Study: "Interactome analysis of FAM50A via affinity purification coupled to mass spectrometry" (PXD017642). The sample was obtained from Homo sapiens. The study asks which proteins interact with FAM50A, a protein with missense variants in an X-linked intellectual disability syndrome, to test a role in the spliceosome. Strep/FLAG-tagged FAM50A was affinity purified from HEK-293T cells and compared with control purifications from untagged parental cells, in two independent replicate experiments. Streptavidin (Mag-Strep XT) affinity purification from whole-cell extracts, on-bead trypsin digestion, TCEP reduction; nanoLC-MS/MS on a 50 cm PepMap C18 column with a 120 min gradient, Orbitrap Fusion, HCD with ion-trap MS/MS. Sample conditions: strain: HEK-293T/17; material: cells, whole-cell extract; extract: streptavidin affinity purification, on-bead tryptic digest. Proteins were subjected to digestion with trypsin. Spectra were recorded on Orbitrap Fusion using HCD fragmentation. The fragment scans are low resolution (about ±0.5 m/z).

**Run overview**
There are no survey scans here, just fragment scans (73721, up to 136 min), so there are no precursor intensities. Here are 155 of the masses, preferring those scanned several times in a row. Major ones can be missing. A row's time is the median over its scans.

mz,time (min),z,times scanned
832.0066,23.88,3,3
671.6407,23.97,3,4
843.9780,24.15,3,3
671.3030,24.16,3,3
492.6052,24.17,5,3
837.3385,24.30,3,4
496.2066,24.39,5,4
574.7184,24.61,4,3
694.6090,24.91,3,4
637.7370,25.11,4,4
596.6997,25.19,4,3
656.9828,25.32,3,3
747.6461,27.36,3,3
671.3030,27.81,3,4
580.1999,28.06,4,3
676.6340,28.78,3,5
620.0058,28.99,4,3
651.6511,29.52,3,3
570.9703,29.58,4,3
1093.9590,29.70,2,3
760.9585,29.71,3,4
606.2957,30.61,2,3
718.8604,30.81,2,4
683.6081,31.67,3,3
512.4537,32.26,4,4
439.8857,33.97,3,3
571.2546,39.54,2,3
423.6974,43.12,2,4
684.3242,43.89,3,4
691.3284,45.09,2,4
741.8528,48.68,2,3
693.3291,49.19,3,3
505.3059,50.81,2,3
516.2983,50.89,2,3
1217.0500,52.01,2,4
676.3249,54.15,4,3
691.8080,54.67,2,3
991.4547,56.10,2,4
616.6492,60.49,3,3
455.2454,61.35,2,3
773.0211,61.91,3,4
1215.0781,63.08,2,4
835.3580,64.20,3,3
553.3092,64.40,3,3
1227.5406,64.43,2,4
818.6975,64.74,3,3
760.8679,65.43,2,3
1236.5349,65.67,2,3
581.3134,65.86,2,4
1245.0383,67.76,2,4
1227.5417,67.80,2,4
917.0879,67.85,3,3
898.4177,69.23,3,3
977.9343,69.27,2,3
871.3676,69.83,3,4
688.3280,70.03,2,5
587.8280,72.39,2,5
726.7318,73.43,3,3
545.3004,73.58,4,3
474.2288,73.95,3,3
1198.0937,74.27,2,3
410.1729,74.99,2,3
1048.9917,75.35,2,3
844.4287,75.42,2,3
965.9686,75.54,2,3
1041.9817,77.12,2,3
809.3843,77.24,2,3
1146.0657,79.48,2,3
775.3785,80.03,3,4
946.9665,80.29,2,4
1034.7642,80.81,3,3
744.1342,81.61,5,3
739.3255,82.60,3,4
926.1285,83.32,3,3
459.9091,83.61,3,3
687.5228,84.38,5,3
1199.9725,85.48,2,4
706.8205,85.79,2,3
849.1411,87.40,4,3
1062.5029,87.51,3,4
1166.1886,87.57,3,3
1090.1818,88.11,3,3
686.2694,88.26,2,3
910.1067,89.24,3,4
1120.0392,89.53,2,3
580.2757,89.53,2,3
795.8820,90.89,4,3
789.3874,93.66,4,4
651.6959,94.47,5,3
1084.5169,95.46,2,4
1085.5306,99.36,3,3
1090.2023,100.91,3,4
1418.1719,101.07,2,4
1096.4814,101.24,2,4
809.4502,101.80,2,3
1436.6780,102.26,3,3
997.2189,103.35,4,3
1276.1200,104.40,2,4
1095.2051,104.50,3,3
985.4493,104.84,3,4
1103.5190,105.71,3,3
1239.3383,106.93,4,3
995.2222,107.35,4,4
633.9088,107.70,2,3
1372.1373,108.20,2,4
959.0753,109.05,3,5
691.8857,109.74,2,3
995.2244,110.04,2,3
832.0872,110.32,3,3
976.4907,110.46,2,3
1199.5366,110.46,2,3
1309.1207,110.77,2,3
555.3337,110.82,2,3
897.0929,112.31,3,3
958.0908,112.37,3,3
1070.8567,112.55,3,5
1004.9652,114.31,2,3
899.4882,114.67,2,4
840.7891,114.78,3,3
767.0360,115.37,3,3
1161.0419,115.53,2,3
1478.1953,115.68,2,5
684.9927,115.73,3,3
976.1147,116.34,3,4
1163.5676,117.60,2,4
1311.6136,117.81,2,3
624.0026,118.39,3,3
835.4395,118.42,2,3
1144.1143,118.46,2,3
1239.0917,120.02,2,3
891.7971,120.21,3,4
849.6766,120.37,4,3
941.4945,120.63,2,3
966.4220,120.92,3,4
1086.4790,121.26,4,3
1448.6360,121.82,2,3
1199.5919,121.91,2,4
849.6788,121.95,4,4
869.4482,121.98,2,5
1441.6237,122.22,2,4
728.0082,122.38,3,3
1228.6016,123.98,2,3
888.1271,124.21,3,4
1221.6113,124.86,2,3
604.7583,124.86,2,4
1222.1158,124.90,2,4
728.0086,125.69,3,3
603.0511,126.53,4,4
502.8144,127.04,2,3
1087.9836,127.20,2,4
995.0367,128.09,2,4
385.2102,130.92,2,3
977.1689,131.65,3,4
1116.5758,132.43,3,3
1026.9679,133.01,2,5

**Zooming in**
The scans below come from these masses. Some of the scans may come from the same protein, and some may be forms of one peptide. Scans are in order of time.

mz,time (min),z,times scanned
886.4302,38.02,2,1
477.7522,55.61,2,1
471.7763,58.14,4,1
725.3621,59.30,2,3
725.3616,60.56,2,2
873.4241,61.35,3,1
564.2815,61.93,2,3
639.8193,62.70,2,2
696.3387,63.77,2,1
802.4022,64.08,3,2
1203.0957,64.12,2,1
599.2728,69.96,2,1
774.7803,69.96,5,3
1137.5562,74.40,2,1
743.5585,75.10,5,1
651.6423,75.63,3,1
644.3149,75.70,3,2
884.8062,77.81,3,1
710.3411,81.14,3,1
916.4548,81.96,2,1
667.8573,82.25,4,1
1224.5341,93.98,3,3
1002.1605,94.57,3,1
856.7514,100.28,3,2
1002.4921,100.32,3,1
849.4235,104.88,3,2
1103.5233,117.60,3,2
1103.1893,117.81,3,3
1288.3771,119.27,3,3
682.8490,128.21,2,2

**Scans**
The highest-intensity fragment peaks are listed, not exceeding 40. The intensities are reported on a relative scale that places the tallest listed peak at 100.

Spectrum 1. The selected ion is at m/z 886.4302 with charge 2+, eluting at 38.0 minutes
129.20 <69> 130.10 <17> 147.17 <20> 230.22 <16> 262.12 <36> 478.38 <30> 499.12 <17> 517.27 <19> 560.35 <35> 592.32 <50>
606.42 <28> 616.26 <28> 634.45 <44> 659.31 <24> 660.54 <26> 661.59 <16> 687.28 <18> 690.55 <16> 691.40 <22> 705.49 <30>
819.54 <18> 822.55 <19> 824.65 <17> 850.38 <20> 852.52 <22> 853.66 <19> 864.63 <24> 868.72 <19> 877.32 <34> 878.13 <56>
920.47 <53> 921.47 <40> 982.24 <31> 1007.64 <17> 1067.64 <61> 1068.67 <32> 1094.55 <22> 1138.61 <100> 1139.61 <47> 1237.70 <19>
Putative peptide: KTCTTVAFTQVNSEDK [probable, 90%]
Source protein: Large ribosomal subunit protein eL8 (RPL7A, P62424)
Peak identities: y1-H2O = 129.20; y1 = 147.17; b2 = 230.22; y2 = 262.12; y4 = 478.38; b5-H2O = 517.27; y5 = 592.32; a6 = 606.42; b6-H2O = 616.26; b6 = 634.45; b7-H2O = 687.28; y6 = 691.40; b7 = 705.49; y7 = 819.54; y15++ = 822.55; b8 = 852.52; prec-H2O++ = 877.32; y8 = 920.47; y8 iso1 = 921.47; y9 = 1067.64; y9 iso1 = 1068.67; y10 = 1138.61; y10 iso1 = 1139.61; y11 = 1237.70

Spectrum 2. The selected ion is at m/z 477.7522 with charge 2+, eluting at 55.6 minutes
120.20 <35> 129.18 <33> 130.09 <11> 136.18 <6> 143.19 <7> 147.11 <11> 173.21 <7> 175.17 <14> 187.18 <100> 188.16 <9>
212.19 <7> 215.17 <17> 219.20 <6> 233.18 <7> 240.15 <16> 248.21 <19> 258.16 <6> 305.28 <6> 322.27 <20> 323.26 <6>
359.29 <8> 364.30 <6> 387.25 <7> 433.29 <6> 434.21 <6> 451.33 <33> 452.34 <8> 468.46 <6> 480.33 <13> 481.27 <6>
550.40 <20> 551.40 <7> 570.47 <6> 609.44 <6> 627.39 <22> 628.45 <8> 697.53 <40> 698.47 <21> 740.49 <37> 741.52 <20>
Putative peptide: TIIFCETK [probable, 90%]
Source protein: Nucleolar RNA helicase 2 (DDX21, Q9NR30)
Peak identities: F immonium = 120.20; y1-H2O = 129.18; y1 = 147.11; a2 = 187.18; b2 = 215.17; y2 = 248.21; y3-H2O = 359.29; y4 = 480.33; a5 = 550.40; y5-H2O = 609.44; y5 = 627.39; y5 iso1 = 628.45; y6 = 740.49; y6 iso1 = 741.52

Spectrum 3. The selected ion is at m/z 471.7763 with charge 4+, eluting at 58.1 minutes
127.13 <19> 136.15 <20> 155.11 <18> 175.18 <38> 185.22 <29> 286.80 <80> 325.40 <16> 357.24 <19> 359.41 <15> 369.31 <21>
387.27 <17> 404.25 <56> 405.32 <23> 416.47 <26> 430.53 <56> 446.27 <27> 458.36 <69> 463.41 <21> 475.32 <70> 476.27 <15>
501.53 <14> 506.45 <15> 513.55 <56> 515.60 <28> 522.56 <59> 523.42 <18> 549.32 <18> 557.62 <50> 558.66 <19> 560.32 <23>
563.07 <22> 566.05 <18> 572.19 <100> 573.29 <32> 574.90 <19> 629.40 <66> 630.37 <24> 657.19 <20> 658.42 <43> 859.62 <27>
Putative peptide: RGKPPPLLPSVLGPAGGDR [probable, 90%]
Source protein: Isoform 2 of Ribonucleoprotein PTB-binding 1 (RAVER1, Q8IY67-2) (or a close relative)
Peak identities: y1 = 175.18; y6++ = 286.80; y4-NH3 = 387.27; y4 = 404.25; b8++ = 430.53; y5 = 475.32; y5 iso1 = 476.27; b10++ = 522.56; b11-H2O++ = 563.07; b11++ = 572.19; y7 = 629.40; y7 iso1 = 630.37; b13++ = 657.19; b8 = 859.62

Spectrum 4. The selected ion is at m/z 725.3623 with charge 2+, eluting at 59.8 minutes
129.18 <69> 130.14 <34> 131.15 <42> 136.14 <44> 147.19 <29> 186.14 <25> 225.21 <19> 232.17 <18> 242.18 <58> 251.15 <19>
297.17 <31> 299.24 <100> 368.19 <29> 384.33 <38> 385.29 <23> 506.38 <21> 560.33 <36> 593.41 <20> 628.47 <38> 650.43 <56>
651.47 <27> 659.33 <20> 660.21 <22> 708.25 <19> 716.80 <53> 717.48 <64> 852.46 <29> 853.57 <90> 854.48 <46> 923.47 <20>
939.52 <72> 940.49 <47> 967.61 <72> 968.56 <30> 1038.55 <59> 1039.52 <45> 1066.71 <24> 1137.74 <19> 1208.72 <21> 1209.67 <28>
Putative peptide: LQGIVSW[+15.9949]GSGCAQK [possible, 40%]
Source protein: Serine protease 1 (PRSS1, P00760, Bos taurus), a common contaminant, if the peptide is right
Peak identities: y1-H2O = 129.18; y1 = 147.19; b2-NH3 = 225.21; b2 = 242.18; b3 = 299.24; a4 = 384.33; y5 = 506.38; y6 = 593.41; y7 = 650.43; y7 iso1 = 651.47; prec-H2O++ = 716.80; y8 = 852.46; y9 = 939.52; y9 iso1 = 940.49; y10 = 1038.55; y10 iso1 = 1039.52; y12 = 1208.72

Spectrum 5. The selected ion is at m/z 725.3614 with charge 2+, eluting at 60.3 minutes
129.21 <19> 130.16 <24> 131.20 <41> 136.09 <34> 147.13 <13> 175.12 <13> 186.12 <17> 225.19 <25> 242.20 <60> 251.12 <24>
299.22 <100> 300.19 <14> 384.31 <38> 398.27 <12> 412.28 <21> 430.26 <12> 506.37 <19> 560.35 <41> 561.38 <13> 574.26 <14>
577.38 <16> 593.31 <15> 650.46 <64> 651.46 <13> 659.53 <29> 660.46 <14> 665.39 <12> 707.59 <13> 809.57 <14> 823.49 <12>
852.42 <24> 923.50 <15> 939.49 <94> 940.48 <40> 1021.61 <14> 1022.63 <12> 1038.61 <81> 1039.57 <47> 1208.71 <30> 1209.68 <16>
Putative peptide: LQGIVSW[+15.9949]GSGCAQK [possible, 40%]
Source protein: Serine protease 1 (PRSS1, P00760, Bos taurus), a common contaminant, if the peptide is right
Peak identities: y1-H2O = 129.21; y1-NH3 = 130.16; y1 = 147.13; b2-NH3 = 225.19; b2 = 242.20; b3 = 299.22; a4 = 384.31; b4 = 412.28; y5 = 506.37; y6 = 593.31; y7 = 650.46; y7 iso1 = 651.46; y8 = 852.42; y9 = 939.49; y9 iso1 = 940.48; y10 = 1038.61; y10 iso1 = 1039.57; y12 = 1208.71; y12 iso1 = 1209.68

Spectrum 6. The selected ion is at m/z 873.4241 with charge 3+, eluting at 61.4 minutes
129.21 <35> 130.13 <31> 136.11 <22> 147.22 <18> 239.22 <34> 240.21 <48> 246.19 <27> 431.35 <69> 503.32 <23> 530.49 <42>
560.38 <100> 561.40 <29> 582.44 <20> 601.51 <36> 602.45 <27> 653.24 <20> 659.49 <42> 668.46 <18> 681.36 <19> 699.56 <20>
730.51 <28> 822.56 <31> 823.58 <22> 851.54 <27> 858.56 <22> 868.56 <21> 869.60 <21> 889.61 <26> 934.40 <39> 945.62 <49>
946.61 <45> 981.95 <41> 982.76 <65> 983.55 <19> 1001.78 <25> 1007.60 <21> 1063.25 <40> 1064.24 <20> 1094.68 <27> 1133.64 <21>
Putative peptide: QKPMNVGLSETQN[Deamidated]GGMSQEAVGNIK [likely, 65%] or QKPMN[Deamidated]VGLSETQNGGMSQEAVGNIK [unlikely, 10%] or QKPMNVGLSETQ[Deamidated]NGGMSQEAVGNIK [unlikely, 5%]
The site of the modification is ambiguous.
Source protein: ATP-dependent RNA helicase DDX18 (DDX18, Q9NVP1)
Peak identities for the first candidate: y1-H2O or b2++ = 129.21; y1 = 147.22; b2-H2O = 239.22; b2-NH3 = 240.21; y4 = 431.35; y5 = 530.49; b5-NH3 = 582.44; y6 = 601.51; y13++ = 653.24; b6-NH3 = 681.36; y7 = 730.51; b8-NH3 = 851.54; y8 = 858.56; b8 = 868.56; y9 = 945.62; y20-H2O++ = 1001.78; b21++ = 1094.68; y11 = 1133.64

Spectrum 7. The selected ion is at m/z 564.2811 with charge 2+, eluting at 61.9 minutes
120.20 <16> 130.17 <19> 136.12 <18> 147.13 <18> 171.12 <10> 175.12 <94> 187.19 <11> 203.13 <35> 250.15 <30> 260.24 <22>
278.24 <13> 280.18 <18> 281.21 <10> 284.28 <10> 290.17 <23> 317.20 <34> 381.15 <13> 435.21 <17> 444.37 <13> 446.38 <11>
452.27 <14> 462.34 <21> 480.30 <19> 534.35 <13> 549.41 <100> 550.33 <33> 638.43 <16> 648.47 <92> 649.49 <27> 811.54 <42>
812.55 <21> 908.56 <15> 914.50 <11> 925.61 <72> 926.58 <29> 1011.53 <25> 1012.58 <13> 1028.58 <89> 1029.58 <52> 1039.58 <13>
Putative peptide: VCNYVSW[+15.9949]IK [possible, 40%]
Source protein: Serine protease 1 (PRSS1, P00760, Bos taurus), a common contaminant, if the peptide is right
Peak identities: y1-NH3 = 130.17; Y immonium = 136.12; y1 = 147.13; a2 = 175.12; b2 = 203.13; y2 = 260.24; b3 = 317.20; y3-H2O = 444.37; a4 = 452.27; y3 = 462.34; b4 = 480.30; y4 = 549.41; y4 iso1 = 550.33; a6 = 638.43; y5 = 648.47; y5 iso1 = 649.49; y6 = 811.54; y6 iso1 = 812.55; y7-NH3 = 908.56; y7 = 925.61; y7 iso1 = 926.58; y8-NH3 = 1011.53; y8-NH3 iso1 = 1012.58; y8 = 1028.58; y8 iso1 = 1029.58

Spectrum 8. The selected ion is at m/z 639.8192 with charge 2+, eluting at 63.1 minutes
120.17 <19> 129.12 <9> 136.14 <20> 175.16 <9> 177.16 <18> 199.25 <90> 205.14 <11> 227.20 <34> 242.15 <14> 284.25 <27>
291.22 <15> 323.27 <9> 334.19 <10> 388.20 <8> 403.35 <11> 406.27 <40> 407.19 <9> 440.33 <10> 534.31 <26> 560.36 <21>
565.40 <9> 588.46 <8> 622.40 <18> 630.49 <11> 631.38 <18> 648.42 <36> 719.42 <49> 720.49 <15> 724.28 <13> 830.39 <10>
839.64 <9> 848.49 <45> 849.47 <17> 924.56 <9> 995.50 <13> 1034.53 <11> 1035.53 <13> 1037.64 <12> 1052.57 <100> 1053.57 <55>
Putative peptide: LLGFEANGAN[Deamidated]GSK [probable, 95%]
Source protein: Interferon regulatory factor 2-binding protein 2 (IRF2BP2, Q7Z5L9)
Peak identities: F immonium = 120.17; y1-H2O = 129.12; a2 = 199.25; b2 = 227.20; b3 = 284.25; y3 = 291.22; y4-H2O = 388.20; a4 = 403.35; y4 = 406.27; y4 iso1 = 407.19; y6 = 534.31; b5 = 560.36; y7 = 648.42; y8 = 719.42; y8 iso1 = 720.49; y9-H2O = 830.39; y9 = 848.49; y9 iso1 = 849.47; y10 = 995.50; y11-H2O = 1034.53; y11-NH3 = 1035.53; y11 = 1052.57; y11 iso1 = 1053.57

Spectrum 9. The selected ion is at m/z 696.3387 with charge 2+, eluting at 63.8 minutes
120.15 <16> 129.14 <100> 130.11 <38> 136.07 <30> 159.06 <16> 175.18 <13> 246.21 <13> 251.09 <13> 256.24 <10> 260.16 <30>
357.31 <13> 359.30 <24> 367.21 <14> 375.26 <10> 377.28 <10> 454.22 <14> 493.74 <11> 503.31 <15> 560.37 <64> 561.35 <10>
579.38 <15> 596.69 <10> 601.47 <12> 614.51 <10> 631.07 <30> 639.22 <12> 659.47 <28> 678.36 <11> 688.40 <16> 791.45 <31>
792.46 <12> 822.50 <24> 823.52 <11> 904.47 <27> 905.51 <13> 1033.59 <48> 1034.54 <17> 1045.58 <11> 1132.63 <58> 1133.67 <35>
Putative peptide: MKVELCSFSGYK [probable, 90%]
Source protein: Large ribosomal subunit protein eL24 (RPL24, P83731)
Peak identities: F immonium = 120.15; y1-H2O = 129.14; Y immonium = 136.07; b2 = 260.16; b3 = 359.30; y3 = 367.21; y4 = 454.22; b5 or y5 = 601.47; y11++ = 631.07; y6 = 688.40; y7 or b7 = 791.45; y8 = 904.47; y8 iso1 = 905.51; y9 = 1033.59; y9 iso1 = 1034.54; y10 = 1132.63; y10 iso1 = 1133.67

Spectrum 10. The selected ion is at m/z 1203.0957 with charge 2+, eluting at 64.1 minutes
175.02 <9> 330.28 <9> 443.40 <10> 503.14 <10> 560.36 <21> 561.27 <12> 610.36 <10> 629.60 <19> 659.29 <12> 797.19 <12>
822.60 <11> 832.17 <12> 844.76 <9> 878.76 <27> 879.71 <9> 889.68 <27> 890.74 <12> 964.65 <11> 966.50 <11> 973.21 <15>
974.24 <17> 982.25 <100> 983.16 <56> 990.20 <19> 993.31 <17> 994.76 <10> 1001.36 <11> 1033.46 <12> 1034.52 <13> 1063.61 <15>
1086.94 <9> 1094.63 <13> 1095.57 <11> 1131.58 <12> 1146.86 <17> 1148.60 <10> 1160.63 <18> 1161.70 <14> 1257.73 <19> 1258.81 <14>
Putative peptide: IPMTPTSSFVSPPPPTASPHSNR [probable, 90%]
Source protein: Interferon regulatory factor 2-binding protein 2 (IRF2BP2, Q7Z5L9)
Peak identities: y1 = 175.02; b4 = 443.40; y5 = 610.36; y12++ = 629.60; y9 = 966.50; y19-H2O++ = 973.21; y19++ = 982.25; a10 = 1033.46; y10 = 1063.61; y22++ = 1146.86; b11 = 1148.60; y11 = 1160.63; y11 iso1 = 1161.70; y12 = 1257.73; y12 iso1 = 1258.81

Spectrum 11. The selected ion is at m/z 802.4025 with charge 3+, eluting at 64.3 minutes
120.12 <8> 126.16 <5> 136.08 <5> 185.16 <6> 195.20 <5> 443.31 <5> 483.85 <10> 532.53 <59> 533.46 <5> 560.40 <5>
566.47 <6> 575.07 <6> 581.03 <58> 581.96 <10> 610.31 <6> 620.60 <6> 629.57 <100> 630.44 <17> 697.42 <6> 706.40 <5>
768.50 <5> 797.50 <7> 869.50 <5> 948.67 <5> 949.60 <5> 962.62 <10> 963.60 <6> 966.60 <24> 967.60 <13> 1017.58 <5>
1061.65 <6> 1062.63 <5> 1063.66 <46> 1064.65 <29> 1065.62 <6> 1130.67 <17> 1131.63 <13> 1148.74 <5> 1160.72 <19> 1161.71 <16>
Same neutral mass as scan 10, at another charge and at about the same time. The peaks in common include scan 10's b4, b11, y5, y9, y10, y11 and y12++.
Putative peptide: IPMTPTSSFVSPPPPTASPHSNR [confident, 99%]
Source protein: Interferon regulatory factor 2-binding protein 2 (IRF2BP2, Q7Z5L9)
Peak identities: F immonium = 120.12; b4 = 443.31; y9++ = 483.85; y10++ = 532.53; y16+++ = 560.40; b11++ = 575.07; y11++ = 581.03; y5 = 610.31; y12-H2O++ = 620.60; y12++ = 629.57; y6 = 697.42; y7 = 768.50; b8-H2O = 797.50; y8 = 869.50; y9-H2O = 948.67; y9-NH3 = 949.60; b9 = 962.62; b9 iso1 = 963.60; y9 = 966.60; y9 iso1 = 967.60; b10 = 1061.65; b10 iso1 = 1062.63; y10 = 1063.66; y10 iso1 = 1064.65; b11-H2O = 1130.67; b11-H2O iso1 = 1131.63; b11 = 1148.74; y11 = 1160.72; y11 iso1 = 1161.71

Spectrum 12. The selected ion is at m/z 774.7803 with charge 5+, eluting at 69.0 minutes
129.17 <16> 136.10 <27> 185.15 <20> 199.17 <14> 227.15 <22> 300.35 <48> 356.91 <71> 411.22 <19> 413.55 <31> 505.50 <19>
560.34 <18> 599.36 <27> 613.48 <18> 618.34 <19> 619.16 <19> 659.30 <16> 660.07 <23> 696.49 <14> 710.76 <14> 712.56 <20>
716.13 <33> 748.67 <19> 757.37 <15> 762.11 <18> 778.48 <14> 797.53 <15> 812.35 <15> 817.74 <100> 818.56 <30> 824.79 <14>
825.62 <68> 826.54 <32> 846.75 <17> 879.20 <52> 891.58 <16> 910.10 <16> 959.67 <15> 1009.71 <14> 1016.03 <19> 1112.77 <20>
Putative peptide: RSFAHLLPSPEPSPEGSYVGQHSQGLGGHYADSYLK isolated at M+1 [likely, 75%] or RSFAHLLPSPEPSPEGSYVGQHSQ[Deamidated]GLGGHYADSYLK [unlikely, 5%]
The 1 Da shift has two readings: isotope or deamidation.
Source protein: Isoform 2 of Ribonucleoprotein PTB-binding 1 (RAVER1, Q8IY67-2)
Peak identities for the first candidate: a1 or y1-H2O = 129.17; Y immonium = 136.10; b2-NH3 = 227.15; b5++ = 300.35; b6++ = 356.91; b7++ = 413.55; b9++ = 505.50; b5 = 599.36; b11++ = 618.34; y6 = 696.49; b13++ = 710.76; b6 = 712.56; y14++ = 748.67; a7 = 797.53; y23+++ = 817.74; b7 = 825.62; b7 iso1 = 826.54; y24+++ = 846.75; y25+++ = 879.20; b9 = 1009.71; y21++ = 1112.77

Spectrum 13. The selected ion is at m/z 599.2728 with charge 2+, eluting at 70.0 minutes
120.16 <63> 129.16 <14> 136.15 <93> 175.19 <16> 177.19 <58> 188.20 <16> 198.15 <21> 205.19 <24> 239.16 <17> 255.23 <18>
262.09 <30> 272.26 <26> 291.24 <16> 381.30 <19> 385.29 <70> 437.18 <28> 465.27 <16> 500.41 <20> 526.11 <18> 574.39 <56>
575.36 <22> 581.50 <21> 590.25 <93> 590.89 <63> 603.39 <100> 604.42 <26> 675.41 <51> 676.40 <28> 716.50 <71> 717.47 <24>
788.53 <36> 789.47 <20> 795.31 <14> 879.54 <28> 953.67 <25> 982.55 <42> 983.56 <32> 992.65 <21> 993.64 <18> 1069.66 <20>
Putative peptide: QSCYLCDLPR [probable, 90%]
Source protein: Interferon regulatory factor 2-binding protein 2 (IRF2BP2, Q7Z5L9) (or a close relative)
Peak identities: Y immonium = 136.15; y1 = 175.19; a2 = 188.20; b2-H2O = 198.15; y2-NH3 = 255.23; y2 = 272.26; a3 = 291.24; y3 = 385.29; b4-NH3 = 465.27; y4 = 500.41; prec-H2O++ = 590.25; y5 = 603.39; y5 iso1 = 604.42; y6 = 716.50; y6 iso1 = 717.47; b7-H2O = 795.31; y7 = 879.54; y8 = 982.55; y8 iso1 = 983.56; y9 = 1069.66

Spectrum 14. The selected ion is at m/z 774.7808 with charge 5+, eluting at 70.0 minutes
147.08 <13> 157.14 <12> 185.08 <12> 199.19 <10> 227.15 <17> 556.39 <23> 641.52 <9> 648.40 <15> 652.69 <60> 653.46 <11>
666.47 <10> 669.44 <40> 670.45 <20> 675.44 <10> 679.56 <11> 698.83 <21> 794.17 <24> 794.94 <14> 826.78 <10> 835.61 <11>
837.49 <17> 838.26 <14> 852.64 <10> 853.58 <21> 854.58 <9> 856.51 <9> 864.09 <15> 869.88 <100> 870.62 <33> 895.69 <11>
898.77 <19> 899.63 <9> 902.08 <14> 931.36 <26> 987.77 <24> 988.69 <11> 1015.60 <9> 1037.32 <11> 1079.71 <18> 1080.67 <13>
Putative peptide: SFAHLLPSPEPSPEGSYVGQHSQGLGGHYADSYLKR isolated at M+1 [unlikely, 20%] or SFAHLLPSPEPSPEGSYVGQHSQ[Deamidated]GLGGHYADSYLKR [unlikely, 15%] or SFAHLLPSPEPSPEGSYVGQ[Deamidated]HSQGLGGHYADSYLKR [unlikely, 5%]
Source protein: Isoform 2 of Ribonucleoprotein PTB-binding 1 (RAVER1, Q8IY67-2), if the peptide is right
Peak identities for the first candidate: y1-H2O = 157.14; b5 = 556.39; y5-H2O = 648.40; y5 = 666.47; b6 = 669.44; b6 iso1 = 670.45; y15++ = 826.78; b8-H2O or y7-NH3 = 835.61; y23+++ = 837.49; y7 = 852.64; b8 = 853.58; b8 iso1 = 854.58; y24+++ = 869.88; y25+++ or b17++ = 898.77; y18++ = 987.77; y8 = 1015.60; y19++ = 1037.32; b10 = 1079.71; b10 iso1 = 1080.67

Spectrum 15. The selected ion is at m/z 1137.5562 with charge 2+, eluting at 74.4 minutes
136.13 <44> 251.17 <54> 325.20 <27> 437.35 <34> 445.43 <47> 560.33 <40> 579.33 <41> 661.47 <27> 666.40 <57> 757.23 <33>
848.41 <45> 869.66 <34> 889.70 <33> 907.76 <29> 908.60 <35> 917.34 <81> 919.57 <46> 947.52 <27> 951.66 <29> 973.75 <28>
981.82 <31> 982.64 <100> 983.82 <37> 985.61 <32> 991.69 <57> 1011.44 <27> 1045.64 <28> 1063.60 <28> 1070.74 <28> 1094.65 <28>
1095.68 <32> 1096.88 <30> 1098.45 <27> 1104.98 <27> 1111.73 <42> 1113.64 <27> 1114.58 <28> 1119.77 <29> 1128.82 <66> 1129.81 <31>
Putative peptide: ALSAVHSPTFCQLACGQDGQLK [probable, 90%]
Source protein: Isoform 2 of Ribonucleoprotein PTB-binding 1 (RAVER1, Q8IY67-2) (or a close relative)
Peak identities: b4-H2O = 325.20; y4 = 445.43; y5 = 560.33; b6 = 579.33; b7 = 666.40; y8 = 848.41; y9 = 919.57; b10 = 1011.44; y20++ = 1045.64; b11 = 1114.58; prec-H2O++ = 1128.82

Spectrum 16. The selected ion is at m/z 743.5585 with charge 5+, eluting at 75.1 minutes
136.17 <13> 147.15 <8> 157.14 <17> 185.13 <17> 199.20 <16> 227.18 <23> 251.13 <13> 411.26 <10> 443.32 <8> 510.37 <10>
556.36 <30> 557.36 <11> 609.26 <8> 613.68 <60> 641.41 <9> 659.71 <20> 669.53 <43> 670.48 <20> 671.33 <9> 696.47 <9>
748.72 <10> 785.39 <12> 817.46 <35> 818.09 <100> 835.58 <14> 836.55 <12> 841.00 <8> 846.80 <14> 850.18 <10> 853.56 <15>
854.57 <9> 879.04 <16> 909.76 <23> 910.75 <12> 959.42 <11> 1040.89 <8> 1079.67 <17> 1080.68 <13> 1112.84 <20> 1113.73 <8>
Putative peptide: SFAHLLPSPEPSPEGSYVGQHSQGLGGHYADSYLK isolated at M+1 [unlikely, 35%] or SFAHLLPSPEPSPEGSYVGQHSQ[Deamidated]GLGGHYADSYLK [unlikely, 30%] or SFAHLLPSPEPSPEGSYVGQ[Deamidated]HSQGLGGHYADSYLK [unlikely, 10%]
Source protein: Isoform 2 of Ribonucleoprotein PTB-binding 1 (RAVER1, Q8IY67-2), if the peptide is right
Peak identities for the first candidate: Y immonium = 136.17; y1 = 147.15; b4 = 443.32; y4 = 510.37; b5 = 556.36; b5 iso1 = 557.36; b6 = 669.53; b6 iso1 = 670.48; y6 = 696.47; y22+++ = 785.39; b16++ or y23+++ = 817.46; b8-H2O = 835.58; y24+++ = 846.80; b8 = 853.56; b8 iso1 = 854.57; y25+++ = 879.04; y17++ = 909.76; y18++ = 959.42; y19++ or b20++ = 1040.89; b10 = 1079.67; b10 iso1 = 1080.68; y21++ = 1112.84

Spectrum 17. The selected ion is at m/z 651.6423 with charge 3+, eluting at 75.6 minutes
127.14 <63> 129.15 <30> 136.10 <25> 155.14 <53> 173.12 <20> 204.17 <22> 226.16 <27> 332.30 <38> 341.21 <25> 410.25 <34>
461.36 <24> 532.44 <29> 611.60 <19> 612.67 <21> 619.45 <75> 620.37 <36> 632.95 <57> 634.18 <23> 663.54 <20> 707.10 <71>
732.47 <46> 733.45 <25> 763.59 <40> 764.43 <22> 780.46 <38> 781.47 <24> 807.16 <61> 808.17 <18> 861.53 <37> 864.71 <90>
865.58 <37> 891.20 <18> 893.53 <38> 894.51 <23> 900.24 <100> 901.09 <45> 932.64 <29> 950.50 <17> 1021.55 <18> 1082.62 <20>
Putative peptide: no confident match

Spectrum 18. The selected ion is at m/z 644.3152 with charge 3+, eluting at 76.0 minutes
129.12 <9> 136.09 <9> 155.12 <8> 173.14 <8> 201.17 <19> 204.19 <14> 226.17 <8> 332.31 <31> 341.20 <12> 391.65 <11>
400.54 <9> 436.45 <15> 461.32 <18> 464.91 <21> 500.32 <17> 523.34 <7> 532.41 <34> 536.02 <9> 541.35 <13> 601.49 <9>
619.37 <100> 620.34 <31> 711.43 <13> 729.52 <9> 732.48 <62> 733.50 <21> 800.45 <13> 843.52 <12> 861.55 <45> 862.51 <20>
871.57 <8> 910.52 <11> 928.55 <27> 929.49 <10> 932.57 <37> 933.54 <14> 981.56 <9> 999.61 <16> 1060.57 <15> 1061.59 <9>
Putative peptide: GPADSLSTAAGAAELSAEGAGK [probable, 95%]
Source protein: Interferon regulatory factor 2-binding protein 2 (IRF2BP2, Q7Z5L9)
Peak identities: b2 = 155.12; y2 = 204.19; b3 = 226.17; y4 = 332.31; b4 = 341.20; b10++ = 436.45; y5 = 461.32; b11++ = 464.91; b12++ = 500.32; b6-H2O = 523.34; y6 = 532.41; b13++ = 536.02; b6 = 541.35; y7 = 619.37; y7 iso1 = 620.34; b8-H2O = 711.43; b8 = 729.52; y8 = 732.48; y8 iso1 = 733.50; b9 = 800.45; y9-H2O or a10 = 843.52; y9 = 861.55; y9 iso1 = 862.51; b10 = 871.57; b11-H2O = 910.52; b11 = 928.55; b11 iso1 = 929.49; y10 = 932.57; y10 iso1 = 933.54; b12-H2O = 981.56; b12 = 999.61; y12 = 1060.57; y12 iso1 = 1061.59

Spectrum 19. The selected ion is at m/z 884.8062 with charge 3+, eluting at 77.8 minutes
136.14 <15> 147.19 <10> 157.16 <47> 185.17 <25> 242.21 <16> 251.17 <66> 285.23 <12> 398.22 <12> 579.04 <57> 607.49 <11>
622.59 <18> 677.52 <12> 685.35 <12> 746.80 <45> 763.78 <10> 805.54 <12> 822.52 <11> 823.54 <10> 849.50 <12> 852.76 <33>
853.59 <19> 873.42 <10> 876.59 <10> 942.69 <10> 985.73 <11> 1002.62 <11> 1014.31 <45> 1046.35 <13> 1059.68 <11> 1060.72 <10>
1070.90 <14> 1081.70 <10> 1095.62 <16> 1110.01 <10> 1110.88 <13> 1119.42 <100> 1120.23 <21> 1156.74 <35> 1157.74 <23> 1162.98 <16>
Putative peptide: AIGSSPLGSGEGLLGLSPGPNGHSHLLK [probable, 90%]
Source protein: Isoform 2 of Ribonucleoprotein PTB-binding 1 (RAVER1, Q8IY67-2) (or a close relative)
Peak identities: y1 = 147.19; a2 = 157.16; b2 = 185.17; b3 = 242.21; b5-H2O = 398.22; y11++ = 579.04; y12++ or y19-H2O+++ = 622.59; y23+++ = 746.80; y15++ = 763.78; y20++ = 985.73; y9 = 1002.62; y21++ = 1014.31; y10 = 1059.68; y22++ = 1070.90; y23++ = 1119.42; y11 = 1156.74; y11 iso1 = 1157.74; y24++ = 1162.98

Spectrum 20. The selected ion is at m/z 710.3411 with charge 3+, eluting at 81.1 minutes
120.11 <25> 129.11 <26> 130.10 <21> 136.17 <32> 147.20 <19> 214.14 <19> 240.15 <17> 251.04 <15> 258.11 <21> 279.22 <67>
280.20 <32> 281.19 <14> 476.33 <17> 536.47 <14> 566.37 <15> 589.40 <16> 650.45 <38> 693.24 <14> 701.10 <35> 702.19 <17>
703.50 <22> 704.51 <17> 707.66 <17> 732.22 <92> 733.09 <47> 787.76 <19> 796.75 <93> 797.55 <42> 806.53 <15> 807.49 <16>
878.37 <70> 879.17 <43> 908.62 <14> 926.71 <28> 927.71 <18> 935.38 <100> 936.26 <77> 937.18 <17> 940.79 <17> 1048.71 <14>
Putative peptide: no confident match

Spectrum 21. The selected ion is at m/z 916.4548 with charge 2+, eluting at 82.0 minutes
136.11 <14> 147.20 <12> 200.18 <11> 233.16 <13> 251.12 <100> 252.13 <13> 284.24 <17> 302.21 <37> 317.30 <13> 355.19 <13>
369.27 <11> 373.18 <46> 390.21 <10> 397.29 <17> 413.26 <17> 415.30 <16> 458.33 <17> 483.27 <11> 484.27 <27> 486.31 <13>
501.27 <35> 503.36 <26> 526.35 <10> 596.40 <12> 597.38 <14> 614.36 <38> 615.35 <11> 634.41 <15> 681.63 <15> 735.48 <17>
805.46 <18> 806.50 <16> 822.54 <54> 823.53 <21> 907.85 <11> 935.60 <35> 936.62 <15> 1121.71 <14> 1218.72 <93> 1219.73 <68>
Putative peptide: IN[Deamidated]GEAQPWLSTSTEGLK [confident, 99%]
Source protein: Interferon regulatory factor 2-binding protein 2 (IRF2BP2, Q7Z5L9)
Peak identities: y1 = 147.20; y3 = 317.30; b4-H2O = 397.29; b4 = 415.30; a5 = 458.33; b5 = 486.31; b6-H2O = 596.40; b6-NH3 = 597.38; b6 = 614.36; b6 iso1 = 615.35; y6 = 634.41; y7 = 735.48; y8-NH3 = 805.46; y8 = 822.54; y8 iso1 = 823.53; prec-H2O++ = 907.85; y9 = 935.60; y9 iso1 = 936.62; y10 = 1121.71; y11 = 1218.72; y11 iso1 = 1219.73

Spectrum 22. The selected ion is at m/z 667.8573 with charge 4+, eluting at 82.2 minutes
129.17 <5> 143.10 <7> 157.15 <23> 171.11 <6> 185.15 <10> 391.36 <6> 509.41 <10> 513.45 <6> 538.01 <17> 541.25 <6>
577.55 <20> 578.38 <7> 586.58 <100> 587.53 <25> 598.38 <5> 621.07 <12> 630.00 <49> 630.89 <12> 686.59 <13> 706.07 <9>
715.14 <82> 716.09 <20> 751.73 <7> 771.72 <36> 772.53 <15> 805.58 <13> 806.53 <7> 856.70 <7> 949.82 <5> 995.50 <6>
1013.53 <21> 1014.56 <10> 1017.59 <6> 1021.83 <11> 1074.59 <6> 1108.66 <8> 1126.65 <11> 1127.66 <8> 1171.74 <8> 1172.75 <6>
Putative peptide: AIGSSPLGSGEGLLGLSP[Oxidation]GPNGHSHLLK [unlikely, 30%] or AIGSSPLGSGEGLLGLSPGPNGHSH[Oxidation]LLK [unlikely, 15%] or AIGSSPLGSGEGLLGLSPGPNGH[Oxidation]SHLLK [unlikely, 15%] or AIGSSPLGSGEGLLGLSPGP[Oxidation]NGHSHLLK [unlikely, 10%]
The site of the modification is ambiguous.
Source protein: Isoform 2 of Ribonucleoprotein PTB-binding 1 (RAVER1, Q8IY67-2) (or a close relative), if the peptide is right
Peak identities for the first candidate: y1-H2O = 129.17; a2 = 157.15; b2 = 185.15; b6 = 513.45; a7 = 598.38; y14++ = 715.14; y15++ = 771.72; b18++ = 805.58; b12-H2O = 995.50; b12 = 1013.53; b12 iso1 = 1014.56; y21++ = 1021.83; b13-H2O = 1108.66; b13 = 1126.65; b13 iso1 = 1127.66

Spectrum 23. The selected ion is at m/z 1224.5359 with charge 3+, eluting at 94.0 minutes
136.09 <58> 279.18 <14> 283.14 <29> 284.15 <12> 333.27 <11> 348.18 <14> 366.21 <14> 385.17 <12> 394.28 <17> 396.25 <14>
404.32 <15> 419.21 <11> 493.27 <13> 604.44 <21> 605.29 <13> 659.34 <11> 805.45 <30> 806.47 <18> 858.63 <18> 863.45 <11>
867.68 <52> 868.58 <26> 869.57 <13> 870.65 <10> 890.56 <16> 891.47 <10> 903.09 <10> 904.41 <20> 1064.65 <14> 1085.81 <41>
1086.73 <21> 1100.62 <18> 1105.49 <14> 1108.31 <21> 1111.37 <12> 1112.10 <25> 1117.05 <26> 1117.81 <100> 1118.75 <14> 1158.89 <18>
Putative peptide: SAYPGQITSNMFCAGYLEGGKDSCQGDSGGPVVCSGK isolated at M+1 [possible, 55%]
Source protein: Serine protease 1 (PRSS1, P00760, Bos taurus), a common contaminant, if the peptide is right
Peak identities: Y immonium = 136.09; y4 = 394.28; b4 = 419.21; y5 = 493.27; b6 = 604.44; y10 = 890.56; y10 iso1 = 891.47; y23++ = 1100.62

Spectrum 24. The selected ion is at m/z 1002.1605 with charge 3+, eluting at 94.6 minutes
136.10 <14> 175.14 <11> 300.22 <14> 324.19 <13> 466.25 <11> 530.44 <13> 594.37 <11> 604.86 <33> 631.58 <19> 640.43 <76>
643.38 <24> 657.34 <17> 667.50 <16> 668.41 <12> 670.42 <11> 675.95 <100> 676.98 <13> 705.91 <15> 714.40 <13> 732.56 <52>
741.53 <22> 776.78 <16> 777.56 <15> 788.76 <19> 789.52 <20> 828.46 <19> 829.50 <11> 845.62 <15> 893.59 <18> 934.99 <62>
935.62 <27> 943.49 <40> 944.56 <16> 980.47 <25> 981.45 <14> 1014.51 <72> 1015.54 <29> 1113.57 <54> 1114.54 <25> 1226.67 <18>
Putative peptide: TTPPEAAQNGQSPMAALILVADNAGGSHASK [probable, 90%]
Source protein: Interferon regulatory factor 2-binding protein 2 (IRF2BP2, Q7Z5L9)
Peak identities: a2 = 175.14; b3 = 300.22; a7 or b13++ = 640.43; y7 = 643.38; y14++ = 670.42; b14++ = 705.91; y8 = 714.40; b15-H2O++ = 732.56; b15++ = 741.53; b16++ = 776.78; y9 = 828.46; y9 iso1 = 829.50; y29+++ = 934.99; y10 = 943.49; y10 iso1 = 944.56; y11 = 1014.51; y11 iso1 = 1015.54; y12 = 1113.57; y12 iso1 = 1114.54; y13 = 1226.67

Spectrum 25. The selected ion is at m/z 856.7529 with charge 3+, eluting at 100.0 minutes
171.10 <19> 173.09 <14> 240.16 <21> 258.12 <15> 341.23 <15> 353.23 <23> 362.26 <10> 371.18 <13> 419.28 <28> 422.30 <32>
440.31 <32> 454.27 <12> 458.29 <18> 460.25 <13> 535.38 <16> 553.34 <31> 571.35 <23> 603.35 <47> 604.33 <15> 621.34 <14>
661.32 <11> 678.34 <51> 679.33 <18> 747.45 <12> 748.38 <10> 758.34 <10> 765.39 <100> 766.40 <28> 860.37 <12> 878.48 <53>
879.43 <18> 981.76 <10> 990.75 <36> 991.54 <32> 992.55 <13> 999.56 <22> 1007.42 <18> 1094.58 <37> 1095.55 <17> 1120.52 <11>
Putative peptide: VASISLPTSCASAGTQCLISGW[+15.9949]GNTK [possible, 40%]
Source protein: Serine protease 1 (PRSS1, P00760, Bos taurus), a common contaminant, if the peptide is right
Peak identities: b2 = 171.10; b3-H2O = 240.16; b3 = 258.12; b4-H2O = 353.23; y3 = 362.26; b4 = 371.18; y4 = 419.28; b5-H2O = 440.31; b5 = 458.29; b6-H2O = 553.34; b6 = 571.35; y5-H2O = 603.35; y5 = 621.34; y6-NH3 = 661.32; y6 = 678.34; y6 iso1 = 679.33; y7-H2O = 747.45; y7 = 765.39; y7 iso1 = 766.40; y8-H2O = 860.37; y8 = 878.48; y8 iso1 = 879.43; y9 = 991.54; y9 iso1 = 992.55; y20++ = 999.56; y10 = 1094.58; y10 iso1 = 1095.55

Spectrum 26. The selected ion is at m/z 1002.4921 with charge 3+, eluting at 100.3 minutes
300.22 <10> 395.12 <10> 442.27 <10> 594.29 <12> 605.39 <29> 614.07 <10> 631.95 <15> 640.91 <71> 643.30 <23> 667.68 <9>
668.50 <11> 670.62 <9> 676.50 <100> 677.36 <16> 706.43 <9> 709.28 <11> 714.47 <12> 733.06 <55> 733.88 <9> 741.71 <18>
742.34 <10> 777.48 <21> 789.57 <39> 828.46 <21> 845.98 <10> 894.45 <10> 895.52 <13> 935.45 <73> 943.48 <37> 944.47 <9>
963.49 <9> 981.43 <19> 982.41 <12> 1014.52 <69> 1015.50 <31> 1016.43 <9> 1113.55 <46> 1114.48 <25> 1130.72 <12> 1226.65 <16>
Relative to scan 24, this peptide measures about 0.99 Da heavier. The peaks in common include scan 24's y8, y9, y10, y11, y12, y13, y14++ and y29+++.
Putative peptide: TTPPEAAQN[Deamidated]GQSPMAALILVADNAGGSHASK [possible, 60%] or TTPPEAAQ[Deamidated]NGQSPMAALILVADNAGGSHASK [unlikely, 5%] or TTPPEAAQNGQ[Deamidated]SPMAALILVADNAGGSHASK [unlikely, 5%]
The site of the modification is ambiguous.
Source protein: Interferon regulatory factor 2-binding protein 2 (IRF2BP2, Q7Z5L9), if the peptide is right
Peak identities for the first candidate: b3 = 300.22; y4 = 442.27; y13++ = 614.07; b13++ = 640.91; y7 = 643.30; b7 = 668.50; y14++ = 670.62; b14++ = 706.43; y8 = 714.47; b15-H2O++ = 733.06; b16++ = 777.48; y9 = 828.46; b9-NH3 = 894.45; y29+++ = 935.45; y10 = 943.48; y10 iso1 = 944.47; y11 = 1014.52; y11 iso1 = 1015.50; y12 = 1113.55; y12 iso1 = 1114.48; y13 = 1226.65

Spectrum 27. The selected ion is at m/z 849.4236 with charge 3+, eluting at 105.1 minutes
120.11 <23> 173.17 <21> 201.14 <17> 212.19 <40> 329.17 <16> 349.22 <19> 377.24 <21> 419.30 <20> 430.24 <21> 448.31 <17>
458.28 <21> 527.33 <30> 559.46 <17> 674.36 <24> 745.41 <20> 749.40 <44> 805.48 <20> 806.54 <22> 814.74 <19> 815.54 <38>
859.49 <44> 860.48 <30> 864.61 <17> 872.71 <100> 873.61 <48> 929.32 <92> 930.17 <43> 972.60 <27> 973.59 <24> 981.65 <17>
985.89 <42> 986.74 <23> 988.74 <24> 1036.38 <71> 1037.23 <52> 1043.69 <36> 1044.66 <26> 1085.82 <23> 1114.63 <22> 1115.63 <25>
Putative peptide: GTAFVTLLN[Deamidated]GEQAEAAINAFHQSR [probable, 85%] or GTAFVTLLNGEQ[Deamidated]AEAAINAFHQSR [unlikely, 10%]
The site of the modification is ambiguous.
Source protein: Isoform 2 of Ribonucleoprotein PTB-binding 1 (RAVER1, Q8IY67-2) (or a close relative)
Peak identities for the first candidate: F immonium = 120.11; b3-H2O = 212.19; a4 = 349.22; b4 = 377.24; y7++ = 430.24; a5 = 448.31; b5-H2O = 458.28; y4 = 527.33; y5 = 674.36; y6 = 745.41; y7 = 859.49; y7 iso1 = 860.48; y16++ = 872.71; y17++ = 929.32; y8 = 972.60; y18++ = 985.89; y19++ = 1036.38; y9 = 1043.69; y9 iso1 = 1044.66; y20++ = 1085.82; y10 = 1114.63

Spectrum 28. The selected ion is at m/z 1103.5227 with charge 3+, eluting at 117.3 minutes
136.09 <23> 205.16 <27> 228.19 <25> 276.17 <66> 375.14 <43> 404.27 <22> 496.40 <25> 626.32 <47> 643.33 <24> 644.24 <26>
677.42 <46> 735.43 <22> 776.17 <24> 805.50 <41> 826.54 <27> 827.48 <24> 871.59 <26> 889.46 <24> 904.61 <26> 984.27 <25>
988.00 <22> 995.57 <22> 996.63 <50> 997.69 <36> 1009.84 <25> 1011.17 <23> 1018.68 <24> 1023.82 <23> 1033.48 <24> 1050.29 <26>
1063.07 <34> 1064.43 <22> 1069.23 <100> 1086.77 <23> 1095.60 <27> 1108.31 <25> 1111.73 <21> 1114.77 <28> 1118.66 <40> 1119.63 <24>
Putative peptide: GFAVLEYETAEMAEEAQQQADGLSLGGSHLR isolated at M+1 [likely, 75%]
Source protein: Isoform 2 of Ribonucleoprotein PTB-binding 1 (RAVER1, Q8IY67-2) (or a close relative), if the peptide is right
Peak identities: Y immonium = 136.09; b2 = 205.16; b3 = 276.17; b4 = 375.14; y6 = 626.32; y8 = 826.54; b16++ = 871.59; y19++ = 984.27; y10 = 996.63; y10 iso1 = 997.69; y11 = 1111.73

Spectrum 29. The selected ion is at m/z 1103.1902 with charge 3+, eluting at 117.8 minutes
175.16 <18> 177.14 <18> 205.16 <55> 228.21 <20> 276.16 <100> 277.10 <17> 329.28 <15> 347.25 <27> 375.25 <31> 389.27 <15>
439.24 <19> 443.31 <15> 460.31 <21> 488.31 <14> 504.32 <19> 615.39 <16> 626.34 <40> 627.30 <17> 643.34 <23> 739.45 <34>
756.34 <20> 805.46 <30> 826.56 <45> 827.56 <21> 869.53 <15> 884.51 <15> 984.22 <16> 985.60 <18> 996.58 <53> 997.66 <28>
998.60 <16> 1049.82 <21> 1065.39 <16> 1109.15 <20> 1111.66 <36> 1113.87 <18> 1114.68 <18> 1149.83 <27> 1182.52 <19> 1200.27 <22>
Putative peptide: GFAVLEYETAEMAEEAQQQADGLSLGGSHLR [confident, 99%]
Source protein: Isoform 2 of Ribonucleoprotein PTB-binding 1 (RAVER1, Q8IY67-2) (or a close relative)
Peak identities: y1 = 175.16; a2 = 177.14; b2 = 205.16; b3 = 276.16; a4 = 347.25; b4 = 375.25; a5 = 460.31; b5 = 488.31; y6 = 626.34; y6 iso1 = 627.30; y7 = 739.45; y8 = 826.56; y8 iso1 = 827.56; y19++ = 984.22; y10 = 996.58; y10 iso1 = 997.66; y20++ = 1049.82; y11 = 1111.66; y21++ = 1113.87; y22++ = 1149.83; y12 or a11 = 1182.52; y23++ = 1200.27

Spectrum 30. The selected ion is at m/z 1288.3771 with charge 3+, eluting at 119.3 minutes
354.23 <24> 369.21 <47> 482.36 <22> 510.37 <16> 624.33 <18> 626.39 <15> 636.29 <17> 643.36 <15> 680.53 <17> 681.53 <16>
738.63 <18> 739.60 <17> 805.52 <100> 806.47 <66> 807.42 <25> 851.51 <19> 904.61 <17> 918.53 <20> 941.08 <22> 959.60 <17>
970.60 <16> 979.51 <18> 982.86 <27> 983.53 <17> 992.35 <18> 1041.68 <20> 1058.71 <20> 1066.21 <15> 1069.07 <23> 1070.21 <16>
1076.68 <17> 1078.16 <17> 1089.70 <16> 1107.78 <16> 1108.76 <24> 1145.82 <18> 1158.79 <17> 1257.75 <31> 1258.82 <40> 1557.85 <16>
Putative peptide: KPGILGDSPLGALQPGAQ[Deamidated]PANPLLGELPAGGGLPPELPPR [unlikely, 25%] or KPGILGDSPLGALQPGAQPAN[Deamidated]PLLGELPAGGGLPPELPPR [unlikely, 15%] or KPGILGDSPLGALQPGAQPANPLLGELPAGGGLPPELPPR isolated at M+1 [unlikely, 10%]
Source protein: Isoform 2 of Ribonucleoprotein PTB-binding 1 (RAVER1, Q8IY67-2) (or a close relative), if the peptide is right
Peak identities for the first candidate: y3 = 369.21; y4 = 482.36; y7 = 805.52; y7 iso1 = 806.47; b18++ = 851.51; y8 = 918.53; b21-H2O++ = 983.53; y11 = 1089.70; y13 = 1257.75; y26++ = 1258.82

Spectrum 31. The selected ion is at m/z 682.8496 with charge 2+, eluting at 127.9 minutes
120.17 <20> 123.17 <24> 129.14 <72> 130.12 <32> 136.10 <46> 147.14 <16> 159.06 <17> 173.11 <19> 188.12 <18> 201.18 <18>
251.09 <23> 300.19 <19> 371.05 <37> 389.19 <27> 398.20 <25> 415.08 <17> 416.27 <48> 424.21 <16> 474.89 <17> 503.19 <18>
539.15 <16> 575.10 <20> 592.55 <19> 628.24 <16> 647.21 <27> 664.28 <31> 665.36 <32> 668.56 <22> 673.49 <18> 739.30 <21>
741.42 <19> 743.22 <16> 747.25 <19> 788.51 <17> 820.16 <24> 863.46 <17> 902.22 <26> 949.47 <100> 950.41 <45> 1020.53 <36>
Putative peptide: CLKAPILSDSSCK [probable, 90%]
Source protein: Serine protease 1 (PRSS1, P00760, Bos taurus), a common contaminant
Peak identities: y1-H2O = 129.14; y1 = 147.14; b4-H2O = 398.20; b4 = 416.27; y4 = 424.21; y5 = 539.15; y11++ = 575.10; y7 = 739.30; y9 = 949.47; y9 iso1 = 950.41; y10 = 1020.53

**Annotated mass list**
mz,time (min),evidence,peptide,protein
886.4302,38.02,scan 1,KTCTTVAFTQVNSEDK,RPL7A
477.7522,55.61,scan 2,TIIFCETK,DDX21
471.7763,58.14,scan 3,RGKPPPLLPSVLGPAGGDR,RAVER1 (or a close relative)
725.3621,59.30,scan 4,LQGIVSW[+15.9949]GSGCAQK (only a guess),"PRSS1 of Bos taurus, a contaminant, if the peptide is right"
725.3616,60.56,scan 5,LQGIVSW[+15.9949]GSGCAQK (only a guess),"PRSS1 of Bos taurus, a contaminant, if the peptide is right"
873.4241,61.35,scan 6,QKPMNVGLSETQN[Deamidated]GGMSQEAVGNIK (site uncertain),DDX18
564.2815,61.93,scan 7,VCNYVSW[+15.9949]IK (only a guess),"PRSS1 of Bos taurus, a contaminant, if the peptide is right"
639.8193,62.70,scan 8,LLGFEANGAN[Deamidated]GSK,IRF2BP2
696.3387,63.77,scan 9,MKVELCSFSGYK,RPL24
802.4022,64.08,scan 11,IPMTPTSSFVSPPPPTASPHSNR,IRF2BP2
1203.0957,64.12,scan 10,IPMTPTSSFVSPPPPTASPHSNR,IRF2BP2
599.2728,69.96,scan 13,QSCYLCDLPR,IRF2BP2 (or a close relative)
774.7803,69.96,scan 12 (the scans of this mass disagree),RSFAHLLPSPEPSPEGSYVGQHSQGLGGHYADSYLK isolated at M+1 (uncertain),RAVER1
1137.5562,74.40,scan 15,ALSAVHSPTFCQLACGQDGQLK,RAVER1 (or a close relative)
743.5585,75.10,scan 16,SFAHLLPSPEPSPEGSYVGQHSQGLGGHYADSYLK isolated at M+1 (only a guess),"RAVER1, if the peptide is right"
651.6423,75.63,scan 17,unlabelled,-
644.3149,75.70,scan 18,GPADSLSTAAGAAELSAEGAGK,IRF2BP2
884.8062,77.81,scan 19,AIGSSPLGSGEGLLGLSPGPNGHSHLLK,RAVER1 (or a close relative)
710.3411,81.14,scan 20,unlabelled,-
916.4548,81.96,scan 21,IN[Deamidated]GEAQPWLSTSTEGLK,IRF2BP2
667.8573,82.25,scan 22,AIGSSPLGSGEGLLGLSP[Oxidation]GPNGHSHLLK (only a guess),"RAVER1 (or a close relative), if the peptide is right"
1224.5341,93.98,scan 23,SAYPGQITSNMFCAGYLEGGKDSCQGDSGGPVVCSGK isolated at M+1 (uncertain),"PRSS1 of Bos taurus, a contaminant, if the peptide is right"
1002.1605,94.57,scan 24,TTPPEAAQNGQSPMAALILVADNAGGSHASK,IRF2BP2
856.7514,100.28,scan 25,VASISLPTSCASAGTQCLISGW[+15.9949]GNTK (only a guess),"PRSS1 of Bos taurus, a contaminant, if the peptide is right"
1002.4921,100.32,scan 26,TTPPEAAQN[Deamidated]GQSPMAALILVADNAGGSHASK (uncertain),"IRF2BP2, if the peptide is right"
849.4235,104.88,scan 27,GTAFVTLLN[Deamidated]GEQAEAAINAFHQSR (site uncertain),RAVER1 (or a close relative)
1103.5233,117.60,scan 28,GFAVLEYETAEMAEEAQQQADGLSLGGSHLR isolated at M+1 (uncertain),"RAVER1 (or a close relative), if the peptide is right"
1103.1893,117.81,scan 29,GFAVLEYETAEMAEEAQQQADGLSLGGSHLR,RAVER1 (or a close relative)
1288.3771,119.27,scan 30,KPGILGDSPLGALQPGAQ[Deamidated]PANPLLGELPAGGGLPPELPPR (only a guess),"RAVER1 (or a close relative), if the peptide is right"
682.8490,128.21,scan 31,CLKAPILSDSSCK,"PRSS1 of Bos taurus, a contaminant"

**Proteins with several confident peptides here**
- Scans 3, 12, 15, 19, 27 and 29: 6 peptides of Isoform 2 of Ribonucleoprotein PTB-binding 1 (RAVER1, Q8IY67-2). These scans cover residues 94-117, 241-293, 432-450, 664-691 and 699-734 of its 739 residues. 5 of the peptides could also come from a close relative. Scans 14, 16, 22, 28 and 30 may belong here too.
- Scans 8, 10, 11, 13, 18, 21 and 24: 6 peptides of Interferon regulatory factor 2-binding protein 2 (IRF2BP2, Q7Z5L9). These scans cover residues 14-23, 268-289, 336-348 and 372-442 of its 587 residues. 1 of the peptides could also come from a close relative. Scan 26 may belong here too.